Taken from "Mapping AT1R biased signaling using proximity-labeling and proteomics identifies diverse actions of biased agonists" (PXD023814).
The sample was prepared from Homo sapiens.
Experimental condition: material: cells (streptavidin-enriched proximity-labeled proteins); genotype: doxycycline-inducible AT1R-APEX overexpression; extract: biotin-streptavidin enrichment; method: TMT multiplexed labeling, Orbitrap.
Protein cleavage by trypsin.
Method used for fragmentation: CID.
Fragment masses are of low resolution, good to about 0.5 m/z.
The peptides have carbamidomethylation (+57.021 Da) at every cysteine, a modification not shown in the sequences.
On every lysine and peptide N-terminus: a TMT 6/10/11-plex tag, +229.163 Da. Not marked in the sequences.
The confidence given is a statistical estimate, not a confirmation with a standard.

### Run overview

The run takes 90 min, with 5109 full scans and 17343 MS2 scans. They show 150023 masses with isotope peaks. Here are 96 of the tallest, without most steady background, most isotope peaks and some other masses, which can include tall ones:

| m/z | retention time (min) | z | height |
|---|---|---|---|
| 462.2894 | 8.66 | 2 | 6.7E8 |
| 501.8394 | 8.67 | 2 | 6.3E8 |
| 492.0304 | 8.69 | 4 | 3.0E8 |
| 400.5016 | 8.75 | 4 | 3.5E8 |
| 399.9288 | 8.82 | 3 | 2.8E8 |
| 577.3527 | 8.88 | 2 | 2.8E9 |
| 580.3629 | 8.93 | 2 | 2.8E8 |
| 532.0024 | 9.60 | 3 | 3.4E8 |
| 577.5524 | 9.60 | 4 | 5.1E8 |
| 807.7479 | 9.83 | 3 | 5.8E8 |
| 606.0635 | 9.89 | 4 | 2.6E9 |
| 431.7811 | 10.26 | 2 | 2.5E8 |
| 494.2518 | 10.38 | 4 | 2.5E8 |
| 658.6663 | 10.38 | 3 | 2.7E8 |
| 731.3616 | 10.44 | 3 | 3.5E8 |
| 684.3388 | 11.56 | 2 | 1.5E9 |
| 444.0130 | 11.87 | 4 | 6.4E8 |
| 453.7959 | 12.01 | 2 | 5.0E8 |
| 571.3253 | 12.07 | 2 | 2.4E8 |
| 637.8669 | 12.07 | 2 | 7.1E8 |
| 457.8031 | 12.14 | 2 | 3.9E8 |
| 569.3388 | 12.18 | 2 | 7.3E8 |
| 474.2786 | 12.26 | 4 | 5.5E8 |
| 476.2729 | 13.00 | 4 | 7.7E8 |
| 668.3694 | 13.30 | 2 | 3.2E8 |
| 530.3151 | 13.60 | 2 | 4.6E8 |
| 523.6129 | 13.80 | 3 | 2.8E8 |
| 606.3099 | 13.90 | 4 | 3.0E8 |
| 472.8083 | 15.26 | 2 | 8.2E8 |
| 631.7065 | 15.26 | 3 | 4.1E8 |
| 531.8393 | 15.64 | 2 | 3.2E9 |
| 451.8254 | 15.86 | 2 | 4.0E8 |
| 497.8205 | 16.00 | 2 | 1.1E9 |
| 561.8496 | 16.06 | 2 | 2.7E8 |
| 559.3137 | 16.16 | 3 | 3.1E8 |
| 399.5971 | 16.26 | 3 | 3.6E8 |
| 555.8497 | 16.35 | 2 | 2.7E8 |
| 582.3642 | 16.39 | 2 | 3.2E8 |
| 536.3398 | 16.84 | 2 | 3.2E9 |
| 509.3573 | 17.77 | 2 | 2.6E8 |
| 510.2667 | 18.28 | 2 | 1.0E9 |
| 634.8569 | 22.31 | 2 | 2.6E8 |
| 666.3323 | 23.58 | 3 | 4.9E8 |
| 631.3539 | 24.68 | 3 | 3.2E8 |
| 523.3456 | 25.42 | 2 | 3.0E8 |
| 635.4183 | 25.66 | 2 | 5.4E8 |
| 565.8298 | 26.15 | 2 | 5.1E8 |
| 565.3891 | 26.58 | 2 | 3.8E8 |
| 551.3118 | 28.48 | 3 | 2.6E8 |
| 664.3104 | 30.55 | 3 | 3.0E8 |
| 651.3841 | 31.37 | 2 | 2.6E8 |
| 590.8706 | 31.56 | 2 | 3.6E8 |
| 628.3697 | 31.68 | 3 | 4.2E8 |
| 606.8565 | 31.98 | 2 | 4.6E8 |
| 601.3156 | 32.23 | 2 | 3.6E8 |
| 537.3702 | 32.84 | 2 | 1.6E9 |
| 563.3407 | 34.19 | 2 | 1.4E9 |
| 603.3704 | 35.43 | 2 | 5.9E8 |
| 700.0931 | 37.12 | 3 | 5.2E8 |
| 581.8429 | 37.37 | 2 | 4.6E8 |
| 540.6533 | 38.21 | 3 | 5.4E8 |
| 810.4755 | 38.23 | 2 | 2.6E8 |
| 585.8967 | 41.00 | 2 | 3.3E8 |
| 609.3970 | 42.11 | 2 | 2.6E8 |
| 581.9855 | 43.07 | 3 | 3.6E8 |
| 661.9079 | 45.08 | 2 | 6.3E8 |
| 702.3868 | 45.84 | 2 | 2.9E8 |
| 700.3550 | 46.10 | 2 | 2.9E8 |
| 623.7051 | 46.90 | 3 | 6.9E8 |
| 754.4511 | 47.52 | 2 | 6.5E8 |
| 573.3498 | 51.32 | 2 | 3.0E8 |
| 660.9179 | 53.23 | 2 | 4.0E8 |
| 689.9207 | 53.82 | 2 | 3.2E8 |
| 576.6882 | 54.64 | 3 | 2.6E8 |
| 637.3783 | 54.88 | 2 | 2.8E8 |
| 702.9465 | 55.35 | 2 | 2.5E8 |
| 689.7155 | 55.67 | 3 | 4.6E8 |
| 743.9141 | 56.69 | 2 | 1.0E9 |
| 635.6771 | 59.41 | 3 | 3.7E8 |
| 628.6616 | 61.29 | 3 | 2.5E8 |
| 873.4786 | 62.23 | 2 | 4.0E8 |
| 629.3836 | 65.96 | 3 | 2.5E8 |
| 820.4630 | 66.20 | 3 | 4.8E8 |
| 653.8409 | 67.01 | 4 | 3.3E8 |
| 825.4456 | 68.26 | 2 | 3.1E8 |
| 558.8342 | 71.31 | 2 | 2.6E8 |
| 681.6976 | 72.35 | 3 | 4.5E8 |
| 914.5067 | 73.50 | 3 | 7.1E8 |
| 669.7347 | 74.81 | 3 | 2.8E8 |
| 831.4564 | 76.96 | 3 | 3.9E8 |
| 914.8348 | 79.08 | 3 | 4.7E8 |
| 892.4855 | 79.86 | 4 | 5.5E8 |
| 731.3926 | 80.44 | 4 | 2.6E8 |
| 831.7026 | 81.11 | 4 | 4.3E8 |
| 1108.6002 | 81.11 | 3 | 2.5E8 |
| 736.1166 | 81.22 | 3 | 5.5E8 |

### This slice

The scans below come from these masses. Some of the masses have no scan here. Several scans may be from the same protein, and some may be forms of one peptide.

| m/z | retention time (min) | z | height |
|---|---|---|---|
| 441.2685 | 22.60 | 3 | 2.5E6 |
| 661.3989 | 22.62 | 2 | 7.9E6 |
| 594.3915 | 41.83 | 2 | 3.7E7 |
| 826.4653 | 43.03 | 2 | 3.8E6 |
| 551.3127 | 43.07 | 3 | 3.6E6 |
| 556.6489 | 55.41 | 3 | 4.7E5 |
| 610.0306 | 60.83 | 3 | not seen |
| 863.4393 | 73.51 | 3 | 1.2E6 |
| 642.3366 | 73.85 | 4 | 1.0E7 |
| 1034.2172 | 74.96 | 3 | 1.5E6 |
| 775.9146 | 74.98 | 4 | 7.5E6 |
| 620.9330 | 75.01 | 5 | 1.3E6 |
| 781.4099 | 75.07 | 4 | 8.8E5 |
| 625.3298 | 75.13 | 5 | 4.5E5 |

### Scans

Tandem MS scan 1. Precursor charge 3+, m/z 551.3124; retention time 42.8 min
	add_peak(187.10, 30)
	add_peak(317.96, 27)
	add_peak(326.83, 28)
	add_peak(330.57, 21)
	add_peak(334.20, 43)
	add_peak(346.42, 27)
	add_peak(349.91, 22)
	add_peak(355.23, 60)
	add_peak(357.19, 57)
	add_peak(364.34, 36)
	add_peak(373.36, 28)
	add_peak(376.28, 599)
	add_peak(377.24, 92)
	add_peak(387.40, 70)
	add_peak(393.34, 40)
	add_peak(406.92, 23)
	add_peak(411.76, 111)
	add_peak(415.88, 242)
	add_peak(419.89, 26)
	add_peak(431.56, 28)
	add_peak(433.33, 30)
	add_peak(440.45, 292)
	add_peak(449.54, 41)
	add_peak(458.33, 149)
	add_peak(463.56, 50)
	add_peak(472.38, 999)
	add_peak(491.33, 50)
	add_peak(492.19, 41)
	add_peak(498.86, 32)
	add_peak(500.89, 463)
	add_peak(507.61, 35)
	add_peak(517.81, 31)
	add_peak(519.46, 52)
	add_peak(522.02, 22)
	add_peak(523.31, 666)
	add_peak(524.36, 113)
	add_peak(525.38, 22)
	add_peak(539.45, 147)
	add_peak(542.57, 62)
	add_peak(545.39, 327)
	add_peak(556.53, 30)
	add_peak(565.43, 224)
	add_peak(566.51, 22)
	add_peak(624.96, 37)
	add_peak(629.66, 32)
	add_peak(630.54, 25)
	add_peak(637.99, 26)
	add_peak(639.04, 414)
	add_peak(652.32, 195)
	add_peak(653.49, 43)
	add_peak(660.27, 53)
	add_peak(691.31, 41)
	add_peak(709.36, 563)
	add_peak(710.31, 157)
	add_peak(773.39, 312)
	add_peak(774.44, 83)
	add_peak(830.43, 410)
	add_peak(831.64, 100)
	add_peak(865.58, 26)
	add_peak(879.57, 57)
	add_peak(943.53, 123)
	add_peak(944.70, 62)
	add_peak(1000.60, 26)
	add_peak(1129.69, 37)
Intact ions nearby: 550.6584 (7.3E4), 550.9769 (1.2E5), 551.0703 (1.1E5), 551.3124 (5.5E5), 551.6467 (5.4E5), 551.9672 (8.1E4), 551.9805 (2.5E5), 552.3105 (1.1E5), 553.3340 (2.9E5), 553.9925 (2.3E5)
Annotation: y1 +K (376.28) | y2 +F (523.31) | y3 +E (652.32) | y4 +G (709.36) | y4++ (355.23) | y5++ +I (411.76) | y6 +G (879.57) | y6++ (440.45) | b4 (660.27) | b5 +I (773.39) | b6 +G (830.43) | b6++ (415.88) | b7 +I (943.53) | b7++ (472.38) | b8 +G (1000.60) | b8++ (500.89) | b9 +E (1129.69) | b9++ (565.43) | b10++ +F (639.04) | precursor-H2O+++ (545.39) | y1 M+1 (377.24) | y2 M+1 (524.36) | y3 M+1 (653.49) | y4 M+1 (710.31) | b5 M+1 (774.44) | b7 M+1 (944.70)
Best hit: VCNGIGIGEFK
P(correct): 0.99
Protein: Epidermal growth factor receptor (EGFR, P00533)

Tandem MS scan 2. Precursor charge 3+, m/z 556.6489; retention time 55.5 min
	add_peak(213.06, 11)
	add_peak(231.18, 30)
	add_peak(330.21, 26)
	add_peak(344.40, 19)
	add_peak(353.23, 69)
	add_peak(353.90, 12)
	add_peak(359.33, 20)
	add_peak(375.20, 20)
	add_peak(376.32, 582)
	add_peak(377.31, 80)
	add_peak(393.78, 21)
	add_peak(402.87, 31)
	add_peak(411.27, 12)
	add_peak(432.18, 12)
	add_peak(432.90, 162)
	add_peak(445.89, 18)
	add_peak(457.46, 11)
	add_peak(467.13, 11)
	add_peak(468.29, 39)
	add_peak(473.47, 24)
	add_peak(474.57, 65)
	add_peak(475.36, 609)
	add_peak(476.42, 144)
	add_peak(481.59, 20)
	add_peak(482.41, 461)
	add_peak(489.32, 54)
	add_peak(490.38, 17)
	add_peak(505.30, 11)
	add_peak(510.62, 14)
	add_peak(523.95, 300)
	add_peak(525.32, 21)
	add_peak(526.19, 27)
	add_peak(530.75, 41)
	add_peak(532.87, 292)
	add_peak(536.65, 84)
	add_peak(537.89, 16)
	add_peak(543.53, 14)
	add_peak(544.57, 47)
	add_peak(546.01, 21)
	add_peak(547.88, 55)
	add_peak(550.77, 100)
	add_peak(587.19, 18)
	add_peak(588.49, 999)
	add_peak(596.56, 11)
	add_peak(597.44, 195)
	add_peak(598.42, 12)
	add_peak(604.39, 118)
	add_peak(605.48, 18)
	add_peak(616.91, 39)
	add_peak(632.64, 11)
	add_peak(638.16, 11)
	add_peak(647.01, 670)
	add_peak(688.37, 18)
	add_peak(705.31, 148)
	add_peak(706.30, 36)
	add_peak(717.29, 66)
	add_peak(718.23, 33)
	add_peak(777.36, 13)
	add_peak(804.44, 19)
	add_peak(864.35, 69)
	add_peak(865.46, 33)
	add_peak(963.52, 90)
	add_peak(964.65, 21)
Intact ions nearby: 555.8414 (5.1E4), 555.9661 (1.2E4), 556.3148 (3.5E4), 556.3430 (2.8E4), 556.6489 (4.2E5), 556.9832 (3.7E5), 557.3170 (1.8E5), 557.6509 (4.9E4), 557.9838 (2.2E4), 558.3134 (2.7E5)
Annotation: y1 +K (376.32) | y2 +V (475.36) | y3 +E (604.39) | y4 +T (705.31) | y4++ (353.23) | y5++ +V (402.87) | b4 (717.29) | b5 +F (864.35) | b5++ (432.90) | b6 +V (963.52) | b6++ (482.41) | b7++ +T (532.87) | b8++ +E (597.44) | b9++ +V (647.01) | y5-H2O++ (393.78) | b7-H2O++ (523.95) | b8-H2O++ (588.49) | precursor-H2O+++ (550.77) | y1 M+1 (377.31) | y3 M+1 (605.48) | y4 M+1 (706.30) | b4 M+1 (718.23) | b5 M+1 (865.46) | b6 M+1 (964.65)
Best hit: MPCVFVTEVK
P(correct): 0.99
Protein: RNA ligase 1 (RLIG1, Q8N999)

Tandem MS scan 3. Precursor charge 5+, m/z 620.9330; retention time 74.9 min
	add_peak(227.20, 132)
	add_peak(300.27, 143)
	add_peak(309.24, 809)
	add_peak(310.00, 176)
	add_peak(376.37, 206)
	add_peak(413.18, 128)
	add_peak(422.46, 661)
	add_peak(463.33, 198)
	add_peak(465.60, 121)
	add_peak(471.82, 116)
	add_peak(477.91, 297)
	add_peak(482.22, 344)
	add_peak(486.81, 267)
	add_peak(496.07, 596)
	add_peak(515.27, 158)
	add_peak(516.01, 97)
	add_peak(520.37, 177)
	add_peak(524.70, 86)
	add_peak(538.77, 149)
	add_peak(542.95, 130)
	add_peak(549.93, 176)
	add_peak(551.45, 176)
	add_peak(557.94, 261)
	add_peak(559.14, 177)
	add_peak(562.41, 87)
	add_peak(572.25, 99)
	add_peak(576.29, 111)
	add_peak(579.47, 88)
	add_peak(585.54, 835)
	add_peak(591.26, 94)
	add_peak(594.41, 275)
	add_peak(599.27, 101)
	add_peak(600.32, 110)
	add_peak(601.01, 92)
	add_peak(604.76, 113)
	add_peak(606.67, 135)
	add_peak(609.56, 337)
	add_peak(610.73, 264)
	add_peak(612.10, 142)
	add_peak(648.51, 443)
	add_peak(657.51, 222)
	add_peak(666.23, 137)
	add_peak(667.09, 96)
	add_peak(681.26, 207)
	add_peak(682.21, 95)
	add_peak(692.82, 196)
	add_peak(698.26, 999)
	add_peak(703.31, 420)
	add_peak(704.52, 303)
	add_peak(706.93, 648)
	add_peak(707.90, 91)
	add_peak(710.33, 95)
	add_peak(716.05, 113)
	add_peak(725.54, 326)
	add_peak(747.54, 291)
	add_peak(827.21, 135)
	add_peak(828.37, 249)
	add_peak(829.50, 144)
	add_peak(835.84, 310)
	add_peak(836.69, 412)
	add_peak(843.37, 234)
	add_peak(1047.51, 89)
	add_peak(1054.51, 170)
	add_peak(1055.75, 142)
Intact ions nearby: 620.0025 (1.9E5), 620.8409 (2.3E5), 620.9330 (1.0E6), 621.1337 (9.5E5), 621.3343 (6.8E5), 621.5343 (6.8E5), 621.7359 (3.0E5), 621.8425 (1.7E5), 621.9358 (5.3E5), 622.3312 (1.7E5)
Annotation: y1 +K (376.37) | y2 +S (463.33) | y3 +G (520.37) | y4++ +P (309.24) | y6 +PE (843.37) | y6++ (422.46) | y9++ +NLF (609.56) | y13++ (835.84) | b4 (572.25) | b5 +M (703.31) | b14++ (716.05) | y4-H2O (599.27) | b14-H2O++ (706.93)
Best hit: VVGSMPTAGSAGSVPENLNLFPEPGSK
P(correct): 0.90
Protein: Stromal membrane-associated protein 2 (SMAP2, Q8WU79)

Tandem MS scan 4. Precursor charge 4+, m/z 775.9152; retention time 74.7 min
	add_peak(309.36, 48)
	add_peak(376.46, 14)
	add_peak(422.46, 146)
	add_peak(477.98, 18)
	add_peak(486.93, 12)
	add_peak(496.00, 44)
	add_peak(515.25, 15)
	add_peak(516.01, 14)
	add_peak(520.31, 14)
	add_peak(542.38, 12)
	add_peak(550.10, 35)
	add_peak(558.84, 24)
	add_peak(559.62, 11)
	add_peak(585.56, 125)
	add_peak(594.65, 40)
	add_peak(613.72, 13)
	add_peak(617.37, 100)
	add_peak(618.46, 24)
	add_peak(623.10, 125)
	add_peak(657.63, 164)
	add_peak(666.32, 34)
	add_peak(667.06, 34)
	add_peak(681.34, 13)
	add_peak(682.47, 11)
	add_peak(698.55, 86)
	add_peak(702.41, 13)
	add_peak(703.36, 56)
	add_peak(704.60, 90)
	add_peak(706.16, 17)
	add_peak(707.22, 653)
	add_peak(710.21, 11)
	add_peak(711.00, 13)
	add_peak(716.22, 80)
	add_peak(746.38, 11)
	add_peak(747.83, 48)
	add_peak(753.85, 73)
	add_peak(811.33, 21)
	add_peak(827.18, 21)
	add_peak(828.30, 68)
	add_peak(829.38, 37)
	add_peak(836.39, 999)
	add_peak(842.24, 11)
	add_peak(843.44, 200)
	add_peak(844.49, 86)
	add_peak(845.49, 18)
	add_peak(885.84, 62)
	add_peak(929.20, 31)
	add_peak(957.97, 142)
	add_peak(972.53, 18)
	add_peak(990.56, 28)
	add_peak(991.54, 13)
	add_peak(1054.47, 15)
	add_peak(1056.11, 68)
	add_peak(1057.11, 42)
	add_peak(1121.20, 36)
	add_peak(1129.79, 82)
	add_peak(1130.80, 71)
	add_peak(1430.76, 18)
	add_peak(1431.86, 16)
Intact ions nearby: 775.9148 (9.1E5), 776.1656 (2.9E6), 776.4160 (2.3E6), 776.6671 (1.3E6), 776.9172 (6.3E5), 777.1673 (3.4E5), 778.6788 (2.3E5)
The same neutral mass as scan 3, at another charge and at about the same time. Recurring here: that scan's b5, b14++, y4++, y6 and y6++.
Annotation: y4 (617.37) | y4++ (309.36) | y6 +PE (843.44) | y6++ (422.46) | y7 +F (990.56) | y7++ (496.00) | y13++ (836.39) | y15++ +SV (929.20) | y16++ +G (957.97) | b5 (703.36) | b12++ (623.10) | b14 +SV (1430.76) | b14++ (716.22) | b21++ (1129.79) | b13-H2O++ (657.63) | b14-H2O++ (707.22) | y4 M+1 (618.46) | y6 M+1 (844.49) | y7 M+1 (991.54) | b14 M+1 (1431.86)
Best hit: VVGSMPTAGSAGSVPENLNLFPEPGSK
P(correct): 0.99
Protein: Stromal membrane-associated protein 2 (SMAP2, Q8WU79)

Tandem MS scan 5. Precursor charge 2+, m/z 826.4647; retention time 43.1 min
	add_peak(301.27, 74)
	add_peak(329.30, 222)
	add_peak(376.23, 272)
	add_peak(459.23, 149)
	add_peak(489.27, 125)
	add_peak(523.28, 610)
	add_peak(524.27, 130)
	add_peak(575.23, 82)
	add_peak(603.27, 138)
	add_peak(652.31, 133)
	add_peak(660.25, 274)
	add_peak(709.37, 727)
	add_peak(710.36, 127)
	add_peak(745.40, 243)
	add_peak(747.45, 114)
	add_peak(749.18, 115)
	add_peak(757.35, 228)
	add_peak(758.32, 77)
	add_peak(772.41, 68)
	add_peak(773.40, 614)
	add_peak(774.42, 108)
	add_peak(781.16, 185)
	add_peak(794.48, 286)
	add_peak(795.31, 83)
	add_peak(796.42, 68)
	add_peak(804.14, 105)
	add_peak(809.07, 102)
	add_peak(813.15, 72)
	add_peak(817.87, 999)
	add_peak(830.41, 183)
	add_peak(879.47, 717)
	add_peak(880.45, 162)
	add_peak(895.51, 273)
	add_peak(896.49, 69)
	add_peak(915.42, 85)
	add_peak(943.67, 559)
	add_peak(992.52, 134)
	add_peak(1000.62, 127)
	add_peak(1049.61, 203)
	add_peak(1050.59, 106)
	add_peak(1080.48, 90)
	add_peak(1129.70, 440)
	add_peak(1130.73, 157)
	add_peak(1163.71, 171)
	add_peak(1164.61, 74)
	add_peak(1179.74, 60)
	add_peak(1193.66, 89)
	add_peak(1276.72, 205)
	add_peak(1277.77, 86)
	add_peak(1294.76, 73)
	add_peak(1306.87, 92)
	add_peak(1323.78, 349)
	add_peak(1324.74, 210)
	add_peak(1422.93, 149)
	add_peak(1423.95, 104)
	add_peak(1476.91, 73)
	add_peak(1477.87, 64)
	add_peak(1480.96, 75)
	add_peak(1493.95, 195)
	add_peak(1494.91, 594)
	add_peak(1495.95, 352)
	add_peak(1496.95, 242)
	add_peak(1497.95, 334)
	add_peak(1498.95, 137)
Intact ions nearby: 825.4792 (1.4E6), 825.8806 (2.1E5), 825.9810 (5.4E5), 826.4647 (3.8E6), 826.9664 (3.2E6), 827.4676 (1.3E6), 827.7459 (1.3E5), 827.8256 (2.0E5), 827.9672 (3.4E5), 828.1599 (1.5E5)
Same neutral mass as scan 1, in a different charge state and at about the same time. The peaks in common include that scan's b7, b8, b9, y1, y2, y3, y4 and y6.
Annotation: y1 +K (376.23) | y2 +F (523.28) | y3 +E (652.31) | y4 +G (709.37) | y6 +GI (879.47) | y7 +I (992.52) | y8 +G (1049.61) | y9 +N (1163.71) | y10 +C (1323.78) | b1 +V (329.30) | b2 +C (489.27) | b3 +N (603.27) | b4 +G (660.25) | b5 +I (773.40) | b6 +G (830.41) | b7 +I (943.67) | b8 +G (1000.62) | b9 +E (1129.70) | b10 +F (1276.72) | a1 (301.27) | a3 (575.23) | a5 (745.40) | precursor-H2O++ (817.87) | y2 M+1 (524.27) | y4 M+1 (710.36) | b5 M+1 (774.42) | y6 M+1 (880.45) | y8 M+1 (1050.59) | b9 M+1 (1130.73) | y9 M+1 (1164.61) | b10 M+1 (1277.77) | y10 M+1 (1324.74)
Best hit: VCNGIGIGEFK
P(correct): 0.99
Protein: Epidermal growth factor receptor (EGFR, P00533)

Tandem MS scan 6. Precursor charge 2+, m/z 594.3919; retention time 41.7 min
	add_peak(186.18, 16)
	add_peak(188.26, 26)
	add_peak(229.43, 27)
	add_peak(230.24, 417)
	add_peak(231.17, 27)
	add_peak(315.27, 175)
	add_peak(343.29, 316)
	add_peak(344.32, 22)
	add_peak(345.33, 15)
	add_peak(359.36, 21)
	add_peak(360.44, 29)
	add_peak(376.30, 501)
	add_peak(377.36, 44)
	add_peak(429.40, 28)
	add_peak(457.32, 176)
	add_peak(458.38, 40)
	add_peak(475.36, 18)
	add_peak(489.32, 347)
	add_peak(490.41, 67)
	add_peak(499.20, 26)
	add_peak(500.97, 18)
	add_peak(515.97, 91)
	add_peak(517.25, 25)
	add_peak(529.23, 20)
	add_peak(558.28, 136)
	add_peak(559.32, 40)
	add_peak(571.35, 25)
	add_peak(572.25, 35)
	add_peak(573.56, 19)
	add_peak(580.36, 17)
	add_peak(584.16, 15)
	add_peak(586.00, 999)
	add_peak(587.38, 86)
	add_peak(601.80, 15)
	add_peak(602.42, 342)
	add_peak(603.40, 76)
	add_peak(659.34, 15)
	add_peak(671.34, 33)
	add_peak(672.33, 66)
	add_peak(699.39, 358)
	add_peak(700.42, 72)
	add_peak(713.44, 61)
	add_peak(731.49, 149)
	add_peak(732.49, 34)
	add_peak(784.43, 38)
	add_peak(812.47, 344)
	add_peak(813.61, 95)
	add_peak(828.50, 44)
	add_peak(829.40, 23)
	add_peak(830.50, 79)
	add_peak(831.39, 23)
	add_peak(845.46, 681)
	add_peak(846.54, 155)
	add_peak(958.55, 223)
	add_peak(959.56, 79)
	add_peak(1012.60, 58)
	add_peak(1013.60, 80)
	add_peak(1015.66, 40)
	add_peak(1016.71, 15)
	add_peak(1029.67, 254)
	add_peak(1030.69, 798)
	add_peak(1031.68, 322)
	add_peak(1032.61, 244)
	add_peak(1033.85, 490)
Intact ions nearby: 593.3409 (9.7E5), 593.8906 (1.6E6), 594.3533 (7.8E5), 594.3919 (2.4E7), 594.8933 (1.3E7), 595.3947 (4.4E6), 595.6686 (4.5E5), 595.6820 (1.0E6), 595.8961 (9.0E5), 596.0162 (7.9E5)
Annotation: y1 +K (376.30) | y2 +L (489.32) | y3 +L (602.42) | b3 +DLA (529.23) | b5 +GL (699.39) | b6 +L (812.47) | y5-NH3 (713.44) | a4 (558.28) | y1 M+1 (377.36) | y2 M+1 (490.41) | y3 M+1 (603.40) | b5 M+1 (700.42) | b6 M+1 (813.61)
Best hit: DLAGLLK
P(correct): 0.35
Lower-ranked matches: DIAGLLK (confidence 0.35); LDAGLLK (confidence 0.10); something unlisted (confidence 0.20)
Protein: Rho GTPase-activating protein 11A (ARHGAP11A, Q6P4F7) (or a close relative), if the peptide is right

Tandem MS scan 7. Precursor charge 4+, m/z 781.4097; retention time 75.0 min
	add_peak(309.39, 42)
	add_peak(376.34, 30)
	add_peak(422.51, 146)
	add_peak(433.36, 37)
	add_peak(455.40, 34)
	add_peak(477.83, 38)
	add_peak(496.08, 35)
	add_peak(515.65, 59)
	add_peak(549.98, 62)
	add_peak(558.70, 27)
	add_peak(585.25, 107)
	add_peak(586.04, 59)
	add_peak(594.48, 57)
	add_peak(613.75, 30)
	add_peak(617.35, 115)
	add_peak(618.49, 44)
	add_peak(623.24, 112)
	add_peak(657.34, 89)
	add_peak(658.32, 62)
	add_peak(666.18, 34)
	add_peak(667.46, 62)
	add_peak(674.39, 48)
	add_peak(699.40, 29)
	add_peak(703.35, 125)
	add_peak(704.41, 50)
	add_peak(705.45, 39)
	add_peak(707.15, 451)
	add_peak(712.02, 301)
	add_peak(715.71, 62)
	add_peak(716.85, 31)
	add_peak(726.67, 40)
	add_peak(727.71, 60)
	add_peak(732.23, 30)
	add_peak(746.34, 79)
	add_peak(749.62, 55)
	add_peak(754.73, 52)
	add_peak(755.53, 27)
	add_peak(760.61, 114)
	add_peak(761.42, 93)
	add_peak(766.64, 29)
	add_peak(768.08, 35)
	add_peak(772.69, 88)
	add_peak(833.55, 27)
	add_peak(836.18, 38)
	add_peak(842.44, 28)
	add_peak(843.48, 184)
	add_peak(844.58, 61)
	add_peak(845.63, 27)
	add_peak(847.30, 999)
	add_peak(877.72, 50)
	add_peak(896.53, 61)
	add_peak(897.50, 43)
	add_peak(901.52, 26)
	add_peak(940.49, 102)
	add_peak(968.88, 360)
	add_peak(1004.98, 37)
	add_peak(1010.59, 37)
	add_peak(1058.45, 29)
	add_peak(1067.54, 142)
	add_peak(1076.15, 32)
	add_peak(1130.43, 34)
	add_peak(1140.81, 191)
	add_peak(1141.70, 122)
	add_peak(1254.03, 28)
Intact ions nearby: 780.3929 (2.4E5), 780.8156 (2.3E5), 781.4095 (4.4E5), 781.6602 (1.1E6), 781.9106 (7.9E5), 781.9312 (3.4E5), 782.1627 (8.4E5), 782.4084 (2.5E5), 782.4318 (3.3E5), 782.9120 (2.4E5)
Against scan 4, the neutral mass is about 21.98 Da heavier. Shared peaks include scan 4's b5, y4, y6 and y6++. Shifted by that mass, divided by the ion's charge: that scan's b21++ to 1140.81, y13++ to 847.30, y15++ to 940.49, y16++ to 968.88.
Annotation: y1 +K (376.34) | y4 +PGS (617.35) | y5 +E (746.34) | y6 +P (843.48) | y6++ (422.51) | y13++ (847.30) | y14++ +V (896.53) | y15++ +S (940.49) | y16++ +G (968.88) | y19++ +GSA (1076.15) | b5 (703.35) | b7 +PT (901.52) | b19++ (1010.59) | b21++ +LF (1140.81) | b13-H2O++ (657.34) | b14-H2O++ (707.15) | y4 M+1 (618.49) | b5 M+1 (704.41) | y6 M+1 (844.58)
Best hit: VVGSMPTAGSAGSVPENLNLFPEPGSK plus a sodium ion in place of a proton (+21.982 Da), site not determined
P(correct): 0.90
Protein: Stromal membrane-associated protein 2 (SMAP2, Q8WU79)

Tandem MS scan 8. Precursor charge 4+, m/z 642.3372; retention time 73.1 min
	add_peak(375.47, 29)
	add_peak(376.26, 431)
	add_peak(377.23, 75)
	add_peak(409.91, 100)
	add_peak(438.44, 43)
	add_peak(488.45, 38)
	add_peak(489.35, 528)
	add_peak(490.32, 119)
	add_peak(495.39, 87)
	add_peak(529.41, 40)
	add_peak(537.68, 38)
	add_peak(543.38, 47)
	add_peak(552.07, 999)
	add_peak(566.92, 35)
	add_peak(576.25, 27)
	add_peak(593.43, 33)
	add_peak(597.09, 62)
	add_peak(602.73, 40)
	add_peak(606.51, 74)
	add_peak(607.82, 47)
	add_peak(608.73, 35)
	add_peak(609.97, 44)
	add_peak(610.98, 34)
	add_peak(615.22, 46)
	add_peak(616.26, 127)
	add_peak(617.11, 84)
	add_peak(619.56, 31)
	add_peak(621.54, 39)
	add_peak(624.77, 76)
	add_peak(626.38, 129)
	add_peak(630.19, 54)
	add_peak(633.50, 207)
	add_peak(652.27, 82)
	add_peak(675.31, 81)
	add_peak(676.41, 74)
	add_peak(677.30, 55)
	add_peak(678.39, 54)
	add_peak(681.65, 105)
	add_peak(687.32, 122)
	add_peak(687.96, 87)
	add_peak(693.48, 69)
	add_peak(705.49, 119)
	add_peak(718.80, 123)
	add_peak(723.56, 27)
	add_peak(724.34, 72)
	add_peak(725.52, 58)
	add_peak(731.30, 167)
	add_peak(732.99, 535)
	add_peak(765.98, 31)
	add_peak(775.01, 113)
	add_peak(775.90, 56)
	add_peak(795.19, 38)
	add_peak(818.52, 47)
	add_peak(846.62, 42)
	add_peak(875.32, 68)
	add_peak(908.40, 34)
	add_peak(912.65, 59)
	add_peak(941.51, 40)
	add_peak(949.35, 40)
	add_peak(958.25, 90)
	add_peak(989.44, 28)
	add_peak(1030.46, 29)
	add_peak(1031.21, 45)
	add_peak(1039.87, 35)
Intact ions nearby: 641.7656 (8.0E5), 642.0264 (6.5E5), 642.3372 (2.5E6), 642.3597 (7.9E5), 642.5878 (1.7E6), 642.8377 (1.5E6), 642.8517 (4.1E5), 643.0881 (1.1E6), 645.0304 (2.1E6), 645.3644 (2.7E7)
Annotation: y1 +K (376.26) | y2 +L (489.35) | y3 +Y (652.27) | y10++ (732.99) | b4 (705.49) | b5 +L (818.52) | b5++ (409.91) | b7 +GN (989.44) | b7++ (495.39) | b8++ +L (552.07) | b9++ +Y (633.50) | b15++ (958.25) | b4-H2O (687.32) | y2 M+1 (490.32)
Best hit: TFQVLGNLYSEGDCTYLK
P(correct): 0.99
Protein: Methylcrotonoyl-CoA carboxylase subunit alpha, mitochondrial (MCCC1, Q96RQ3)

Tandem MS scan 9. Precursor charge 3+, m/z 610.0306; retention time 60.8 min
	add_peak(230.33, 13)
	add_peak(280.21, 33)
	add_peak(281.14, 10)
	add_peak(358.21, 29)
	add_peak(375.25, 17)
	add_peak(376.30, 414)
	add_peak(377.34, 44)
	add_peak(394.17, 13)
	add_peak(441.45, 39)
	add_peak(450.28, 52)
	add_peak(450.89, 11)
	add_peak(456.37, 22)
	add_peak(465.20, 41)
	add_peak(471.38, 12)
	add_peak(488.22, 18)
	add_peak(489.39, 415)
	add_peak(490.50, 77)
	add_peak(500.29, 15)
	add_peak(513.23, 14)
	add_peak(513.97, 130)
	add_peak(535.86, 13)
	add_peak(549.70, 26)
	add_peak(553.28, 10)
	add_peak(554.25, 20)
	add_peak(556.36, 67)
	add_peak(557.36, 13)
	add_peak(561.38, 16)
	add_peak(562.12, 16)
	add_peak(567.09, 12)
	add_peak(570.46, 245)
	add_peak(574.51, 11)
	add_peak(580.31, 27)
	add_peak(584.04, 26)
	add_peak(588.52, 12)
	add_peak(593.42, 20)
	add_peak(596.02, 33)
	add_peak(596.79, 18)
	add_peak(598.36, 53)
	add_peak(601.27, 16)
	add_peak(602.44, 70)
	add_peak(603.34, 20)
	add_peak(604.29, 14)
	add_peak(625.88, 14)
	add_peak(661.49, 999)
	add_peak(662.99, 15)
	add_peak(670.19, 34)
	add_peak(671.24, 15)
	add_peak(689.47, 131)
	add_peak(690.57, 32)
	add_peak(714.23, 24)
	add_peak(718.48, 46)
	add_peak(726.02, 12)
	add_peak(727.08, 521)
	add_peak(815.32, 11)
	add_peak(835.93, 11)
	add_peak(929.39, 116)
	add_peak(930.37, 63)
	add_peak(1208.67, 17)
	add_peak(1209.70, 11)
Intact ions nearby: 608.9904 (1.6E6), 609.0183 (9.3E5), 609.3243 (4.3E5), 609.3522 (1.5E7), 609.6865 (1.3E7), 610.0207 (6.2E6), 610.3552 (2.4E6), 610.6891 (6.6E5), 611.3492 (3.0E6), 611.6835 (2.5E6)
Annotation: y1 +K (376.30) | y2 +L (489.39) | y3 +I (602.44) | y4 +S (689.47) | y6++ +PL (450.28) | b1 +Q (358.21) | b3 +PV (554.25) | b4 +C (714.23) | b6 +TN (929.39) | b6++ (465.20) | b7++ +P (513.97) | b8++ +L (570.46) | b11++ +SIL (727.08) | y6-H2O++ (441.45) | b6-H2O++ (456.37) | b10-H2O++ (661.49) | y1 M+1 (377.34) | y2 M+1 (490.50) | y3 M+1 (603.34) | y4 M+1 (690.57) | b6 M+1 (930.37)
Best hit: QPVCTNPLSILK
P(correct): 0.99
Protein: CTTNBP2 N-terminal-like protein (CTTNBP2NL, Q9P2B4)

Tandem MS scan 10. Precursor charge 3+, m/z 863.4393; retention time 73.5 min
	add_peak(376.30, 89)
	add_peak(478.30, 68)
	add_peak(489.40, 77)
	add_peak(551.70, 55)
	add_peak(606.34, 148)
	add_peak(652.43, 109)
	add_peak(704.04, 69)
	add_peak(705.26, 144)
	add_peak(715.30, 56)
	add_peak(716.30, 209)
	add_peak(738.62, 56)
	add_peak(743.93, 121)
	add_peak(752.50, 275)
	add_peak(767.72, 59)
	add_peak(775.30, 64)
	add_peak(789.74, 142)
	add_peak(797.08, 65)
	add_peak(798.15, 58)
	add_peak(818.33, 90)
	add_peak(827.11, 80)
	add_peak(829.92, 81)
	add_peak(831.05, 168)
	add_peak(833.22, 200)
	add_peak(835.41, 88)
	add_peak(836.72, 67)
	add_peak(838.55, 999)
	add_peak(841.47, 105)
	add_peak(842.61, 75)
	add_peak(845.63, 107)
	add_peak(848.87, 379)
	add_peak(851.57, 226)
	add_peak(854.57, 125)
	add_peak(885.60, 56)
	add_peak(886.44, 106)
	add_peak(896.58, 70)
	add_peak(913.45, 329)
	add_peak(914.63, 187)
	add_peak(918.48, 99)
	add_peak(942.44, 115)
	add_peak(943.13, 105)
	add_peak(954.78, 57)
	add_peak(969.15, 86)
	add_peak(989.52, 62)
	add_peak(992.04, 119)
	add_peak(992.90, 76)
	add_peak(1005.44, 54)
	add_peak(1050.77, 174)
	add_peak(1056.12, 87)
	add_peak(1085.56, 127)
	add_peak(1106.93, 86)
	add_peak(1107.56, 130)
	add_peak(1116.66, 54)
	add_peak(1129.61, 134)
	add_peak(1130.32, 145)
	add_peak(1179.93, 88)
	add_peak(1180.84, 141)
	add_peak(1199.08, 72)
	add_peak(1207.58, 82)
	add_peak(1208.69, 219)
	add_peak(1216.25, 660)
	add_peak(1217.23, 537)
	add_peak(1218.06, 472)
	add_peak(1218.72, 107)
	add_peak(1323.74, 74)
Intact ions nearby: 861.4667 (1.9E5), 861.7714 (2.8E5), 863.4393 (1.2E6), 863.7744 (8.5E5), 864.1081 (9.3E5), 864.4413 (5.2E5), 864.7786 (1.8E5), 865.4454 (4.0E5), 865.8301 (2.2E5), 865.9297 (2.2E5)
Annotation: none made
Best hit: no confident match

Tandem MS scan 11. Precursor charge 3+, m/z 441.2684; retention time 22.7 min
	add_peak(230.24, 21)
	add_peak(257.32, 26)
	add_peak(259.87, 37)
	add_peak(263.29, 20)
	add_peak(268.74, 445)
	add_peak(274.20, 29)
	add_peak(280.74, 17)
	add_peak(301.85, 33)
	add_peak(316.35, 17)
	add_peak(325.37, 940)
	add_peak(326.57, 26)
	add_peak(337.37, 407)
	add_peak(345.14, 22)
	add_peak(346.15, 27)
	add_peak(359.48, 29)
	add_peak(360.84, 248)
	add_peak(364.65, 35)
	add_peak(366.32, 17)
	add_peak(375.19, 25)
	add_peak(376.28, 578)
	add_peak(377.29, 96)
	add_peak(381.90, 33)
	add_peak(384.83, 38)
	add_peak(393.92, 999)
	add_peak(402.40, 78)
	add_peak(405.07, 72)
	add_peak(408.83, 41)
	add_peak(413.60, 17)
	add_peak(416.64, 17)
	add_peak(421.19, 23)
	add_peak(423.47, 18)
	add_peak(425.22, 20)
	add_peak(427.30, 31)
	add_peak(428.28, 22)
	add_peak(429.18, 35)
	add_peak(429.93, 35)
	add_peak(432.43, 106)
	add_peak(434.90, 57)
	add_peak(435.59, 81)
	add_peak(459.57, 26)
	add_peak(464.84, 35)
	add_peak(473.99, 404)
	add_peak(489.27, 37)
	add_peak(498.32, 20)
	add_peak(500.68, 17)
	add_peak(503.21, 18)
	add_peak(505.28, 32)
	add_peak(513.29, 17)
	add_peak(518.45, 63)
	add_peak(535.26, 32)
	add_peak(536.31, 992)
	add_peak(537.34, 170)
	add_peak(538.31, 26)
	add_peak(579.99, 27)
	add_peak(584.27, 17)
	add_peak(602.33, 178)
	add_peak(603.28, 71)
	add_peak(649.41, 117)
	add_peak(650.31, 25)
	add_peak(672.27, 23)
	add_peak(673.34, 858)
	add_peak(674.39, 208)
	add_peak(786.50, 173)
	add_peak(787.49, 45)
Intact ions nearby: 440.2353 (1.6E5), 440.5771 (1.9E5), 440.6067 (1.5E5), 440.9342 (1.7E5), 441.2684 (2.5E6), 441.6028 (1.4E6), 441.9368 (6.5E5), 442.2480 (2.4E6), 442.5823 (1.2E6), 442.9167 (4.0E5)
Annotation: y1 +K (376.28) | y2 +C (536.31) | y2++ (268.74) | y3 +L (649.41) | y3++ (325.37) | y4++ +A (360.84) | b4 (602.33) | b5 +A (673.34) | b5++ (337.37) | b6 +L (786.50) | b6++ (393.92) | b7++ +C (473.99) | precursor-H2O+++ (435.59) | y1 M+1 (377.29) | y2 M+1 (537.34) | b4 M+1 (603.28) | y3 M+1 (650.31) | b5 M+1 (674.39) | b6 M+1 (787.49)
Best hit: VSSVALCK
P(correct): 0.99
Protein: Importin-9 (IPO9, Q96P70)

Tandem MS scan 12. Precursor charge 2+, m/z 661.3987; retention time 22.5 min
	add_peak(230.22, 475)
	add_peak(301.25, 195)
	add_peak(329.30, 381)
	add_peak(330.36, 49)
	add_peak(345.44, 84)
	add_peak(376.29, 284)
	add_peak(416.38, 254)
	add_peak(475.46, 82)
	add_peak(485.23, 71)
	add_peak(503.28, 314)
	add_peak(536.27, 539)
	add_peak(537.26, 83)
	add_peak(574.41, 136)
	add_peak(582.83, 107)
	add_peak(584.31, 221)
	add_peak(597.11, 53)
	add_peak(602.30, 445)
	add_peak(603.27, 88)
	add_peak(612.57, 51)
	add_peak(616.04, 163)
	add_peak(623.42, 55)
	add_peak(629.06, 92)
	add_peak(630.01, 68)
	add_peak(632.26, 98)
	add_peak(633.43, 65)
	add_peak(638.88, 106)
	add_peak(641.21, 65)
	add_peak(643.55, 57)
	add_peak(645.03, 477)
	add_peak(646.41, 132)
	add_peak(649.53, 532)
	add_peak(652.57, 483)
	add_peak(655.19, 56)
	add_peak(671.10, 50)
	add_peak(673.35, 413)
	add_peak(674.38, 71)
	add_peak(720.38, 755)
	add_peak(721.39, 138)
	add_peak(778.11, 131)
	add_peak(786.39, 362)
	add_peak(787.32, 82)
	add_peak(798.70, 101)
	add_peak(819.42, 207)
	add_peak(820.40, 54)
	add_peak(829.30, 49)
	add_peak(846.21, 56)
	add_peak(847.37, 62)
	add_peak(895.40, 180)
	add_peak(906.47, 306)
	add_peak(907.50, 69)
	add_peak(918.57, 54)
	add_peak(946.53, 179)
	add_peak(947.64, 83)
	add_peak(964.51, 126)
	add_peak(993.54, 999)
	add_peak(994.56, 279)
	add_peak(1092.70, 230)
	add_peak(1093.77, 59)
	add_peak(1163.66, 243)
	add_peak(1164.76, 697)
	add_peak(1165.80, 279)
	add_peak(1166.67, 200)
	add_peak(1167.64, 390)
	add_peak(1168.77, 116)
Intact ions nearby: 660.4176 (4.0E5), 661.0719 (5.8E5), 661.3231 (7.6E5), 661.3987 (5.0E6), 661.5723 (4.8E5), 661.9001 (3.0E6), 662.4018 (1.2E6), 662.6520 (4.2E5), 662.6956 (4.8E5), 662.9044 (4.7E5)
Same neutral mass as scan 11, in a different charge state and at about the same time. Shared peaks include that scan's b4, b5, b6, y1, y2 and y3.
Annotation: y1 +K (376.29) | y2 +C (536.27) | y3 +L (649.53) | y4 +A (720.38) | y5 +V (819.42) | y6 +S (906.47) | y7 +S (993.54) | b1 +V (329.30) | b2 +S (416.38) | b3 +S (503.28) | b4 +V (602.30) | b5 +A (673.35) | b6 +L (786.39) | b7 +C (946.53) | y3-NH3 (632.26) | b3-H2O (485.23) | b4-H2O (584.31) | a1 (301.25) | a7 (918.57) | precursor-H2O++ (652.57) | y2 M+1 (537.26) | b4 M+1 (603.27) | b5 M+1 (674.38) | y4 M+1 (721.39) | b6 M+1 (787.32) | y5 M+1 (820.40) | y6 M+1 (907.50) | b7 M+1 (947.64) | y7 M+1 (994.56)
Best hit: VSSVALCK
P(correct): 0.99
Protein: Importin-9 (IPO9, Q96P70)

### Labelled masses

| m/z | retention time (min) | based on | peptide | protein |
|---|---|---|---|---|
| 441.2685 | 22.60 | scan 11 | VSSVALCK | IPO9 |
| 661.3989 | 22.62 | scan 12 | VSSVALCK | IPO9 |
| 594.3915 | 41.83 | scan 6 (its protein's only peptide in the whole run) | DLAGLLK (only a guess) | ARHGAP11A (or a close relative), if the peptide is right (rests on one peptide) |
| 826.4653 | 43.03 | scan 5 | VCNGIGIGEFK | EGFR |
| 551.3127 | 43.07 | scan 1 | VCNGIGIGEFK | EGFR |
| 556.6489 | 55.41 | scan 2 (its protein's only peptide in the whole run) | MPCVFVTEVK | RLIG1 (rests on one peptide) |
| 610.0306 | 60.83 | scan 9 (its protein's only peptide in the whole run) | QPVCTNPLSILK | CTTNBP2NL (rests on one peptide) |
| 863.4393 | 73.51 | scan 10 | unlabelled | - |
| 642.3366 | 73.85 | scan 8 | TFQVLGNLYSEGDCTYLK | MCCC1 |
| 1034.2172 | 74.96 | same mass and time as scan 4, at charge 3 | VVGSMPTAGSAGSVPENLNLFPEPGSK | SMAP2 |
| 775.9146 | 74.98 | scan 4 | VVGSMPTAGSAGSVPENLNLFPEPGSK | SMAP2 |
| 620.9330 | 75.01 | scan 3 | VVGSMPTAGSAGSVPENLNLFPEPGSK | SMAP2 |
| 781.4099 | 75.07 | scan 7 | VVGSMPTAGSAGSVPENLNLFPEPGSK and a sodium ion in place of a proton (+21.982 Da), position not fixed by the fragments | SMAP2 |
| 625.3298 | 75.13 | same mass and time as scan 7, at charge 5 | VVGSMPTAGSAGSVPENLNLFPEPGSK plus a sodium ion in place of a proton (+21.982 Da), site not determined | SMAP2 |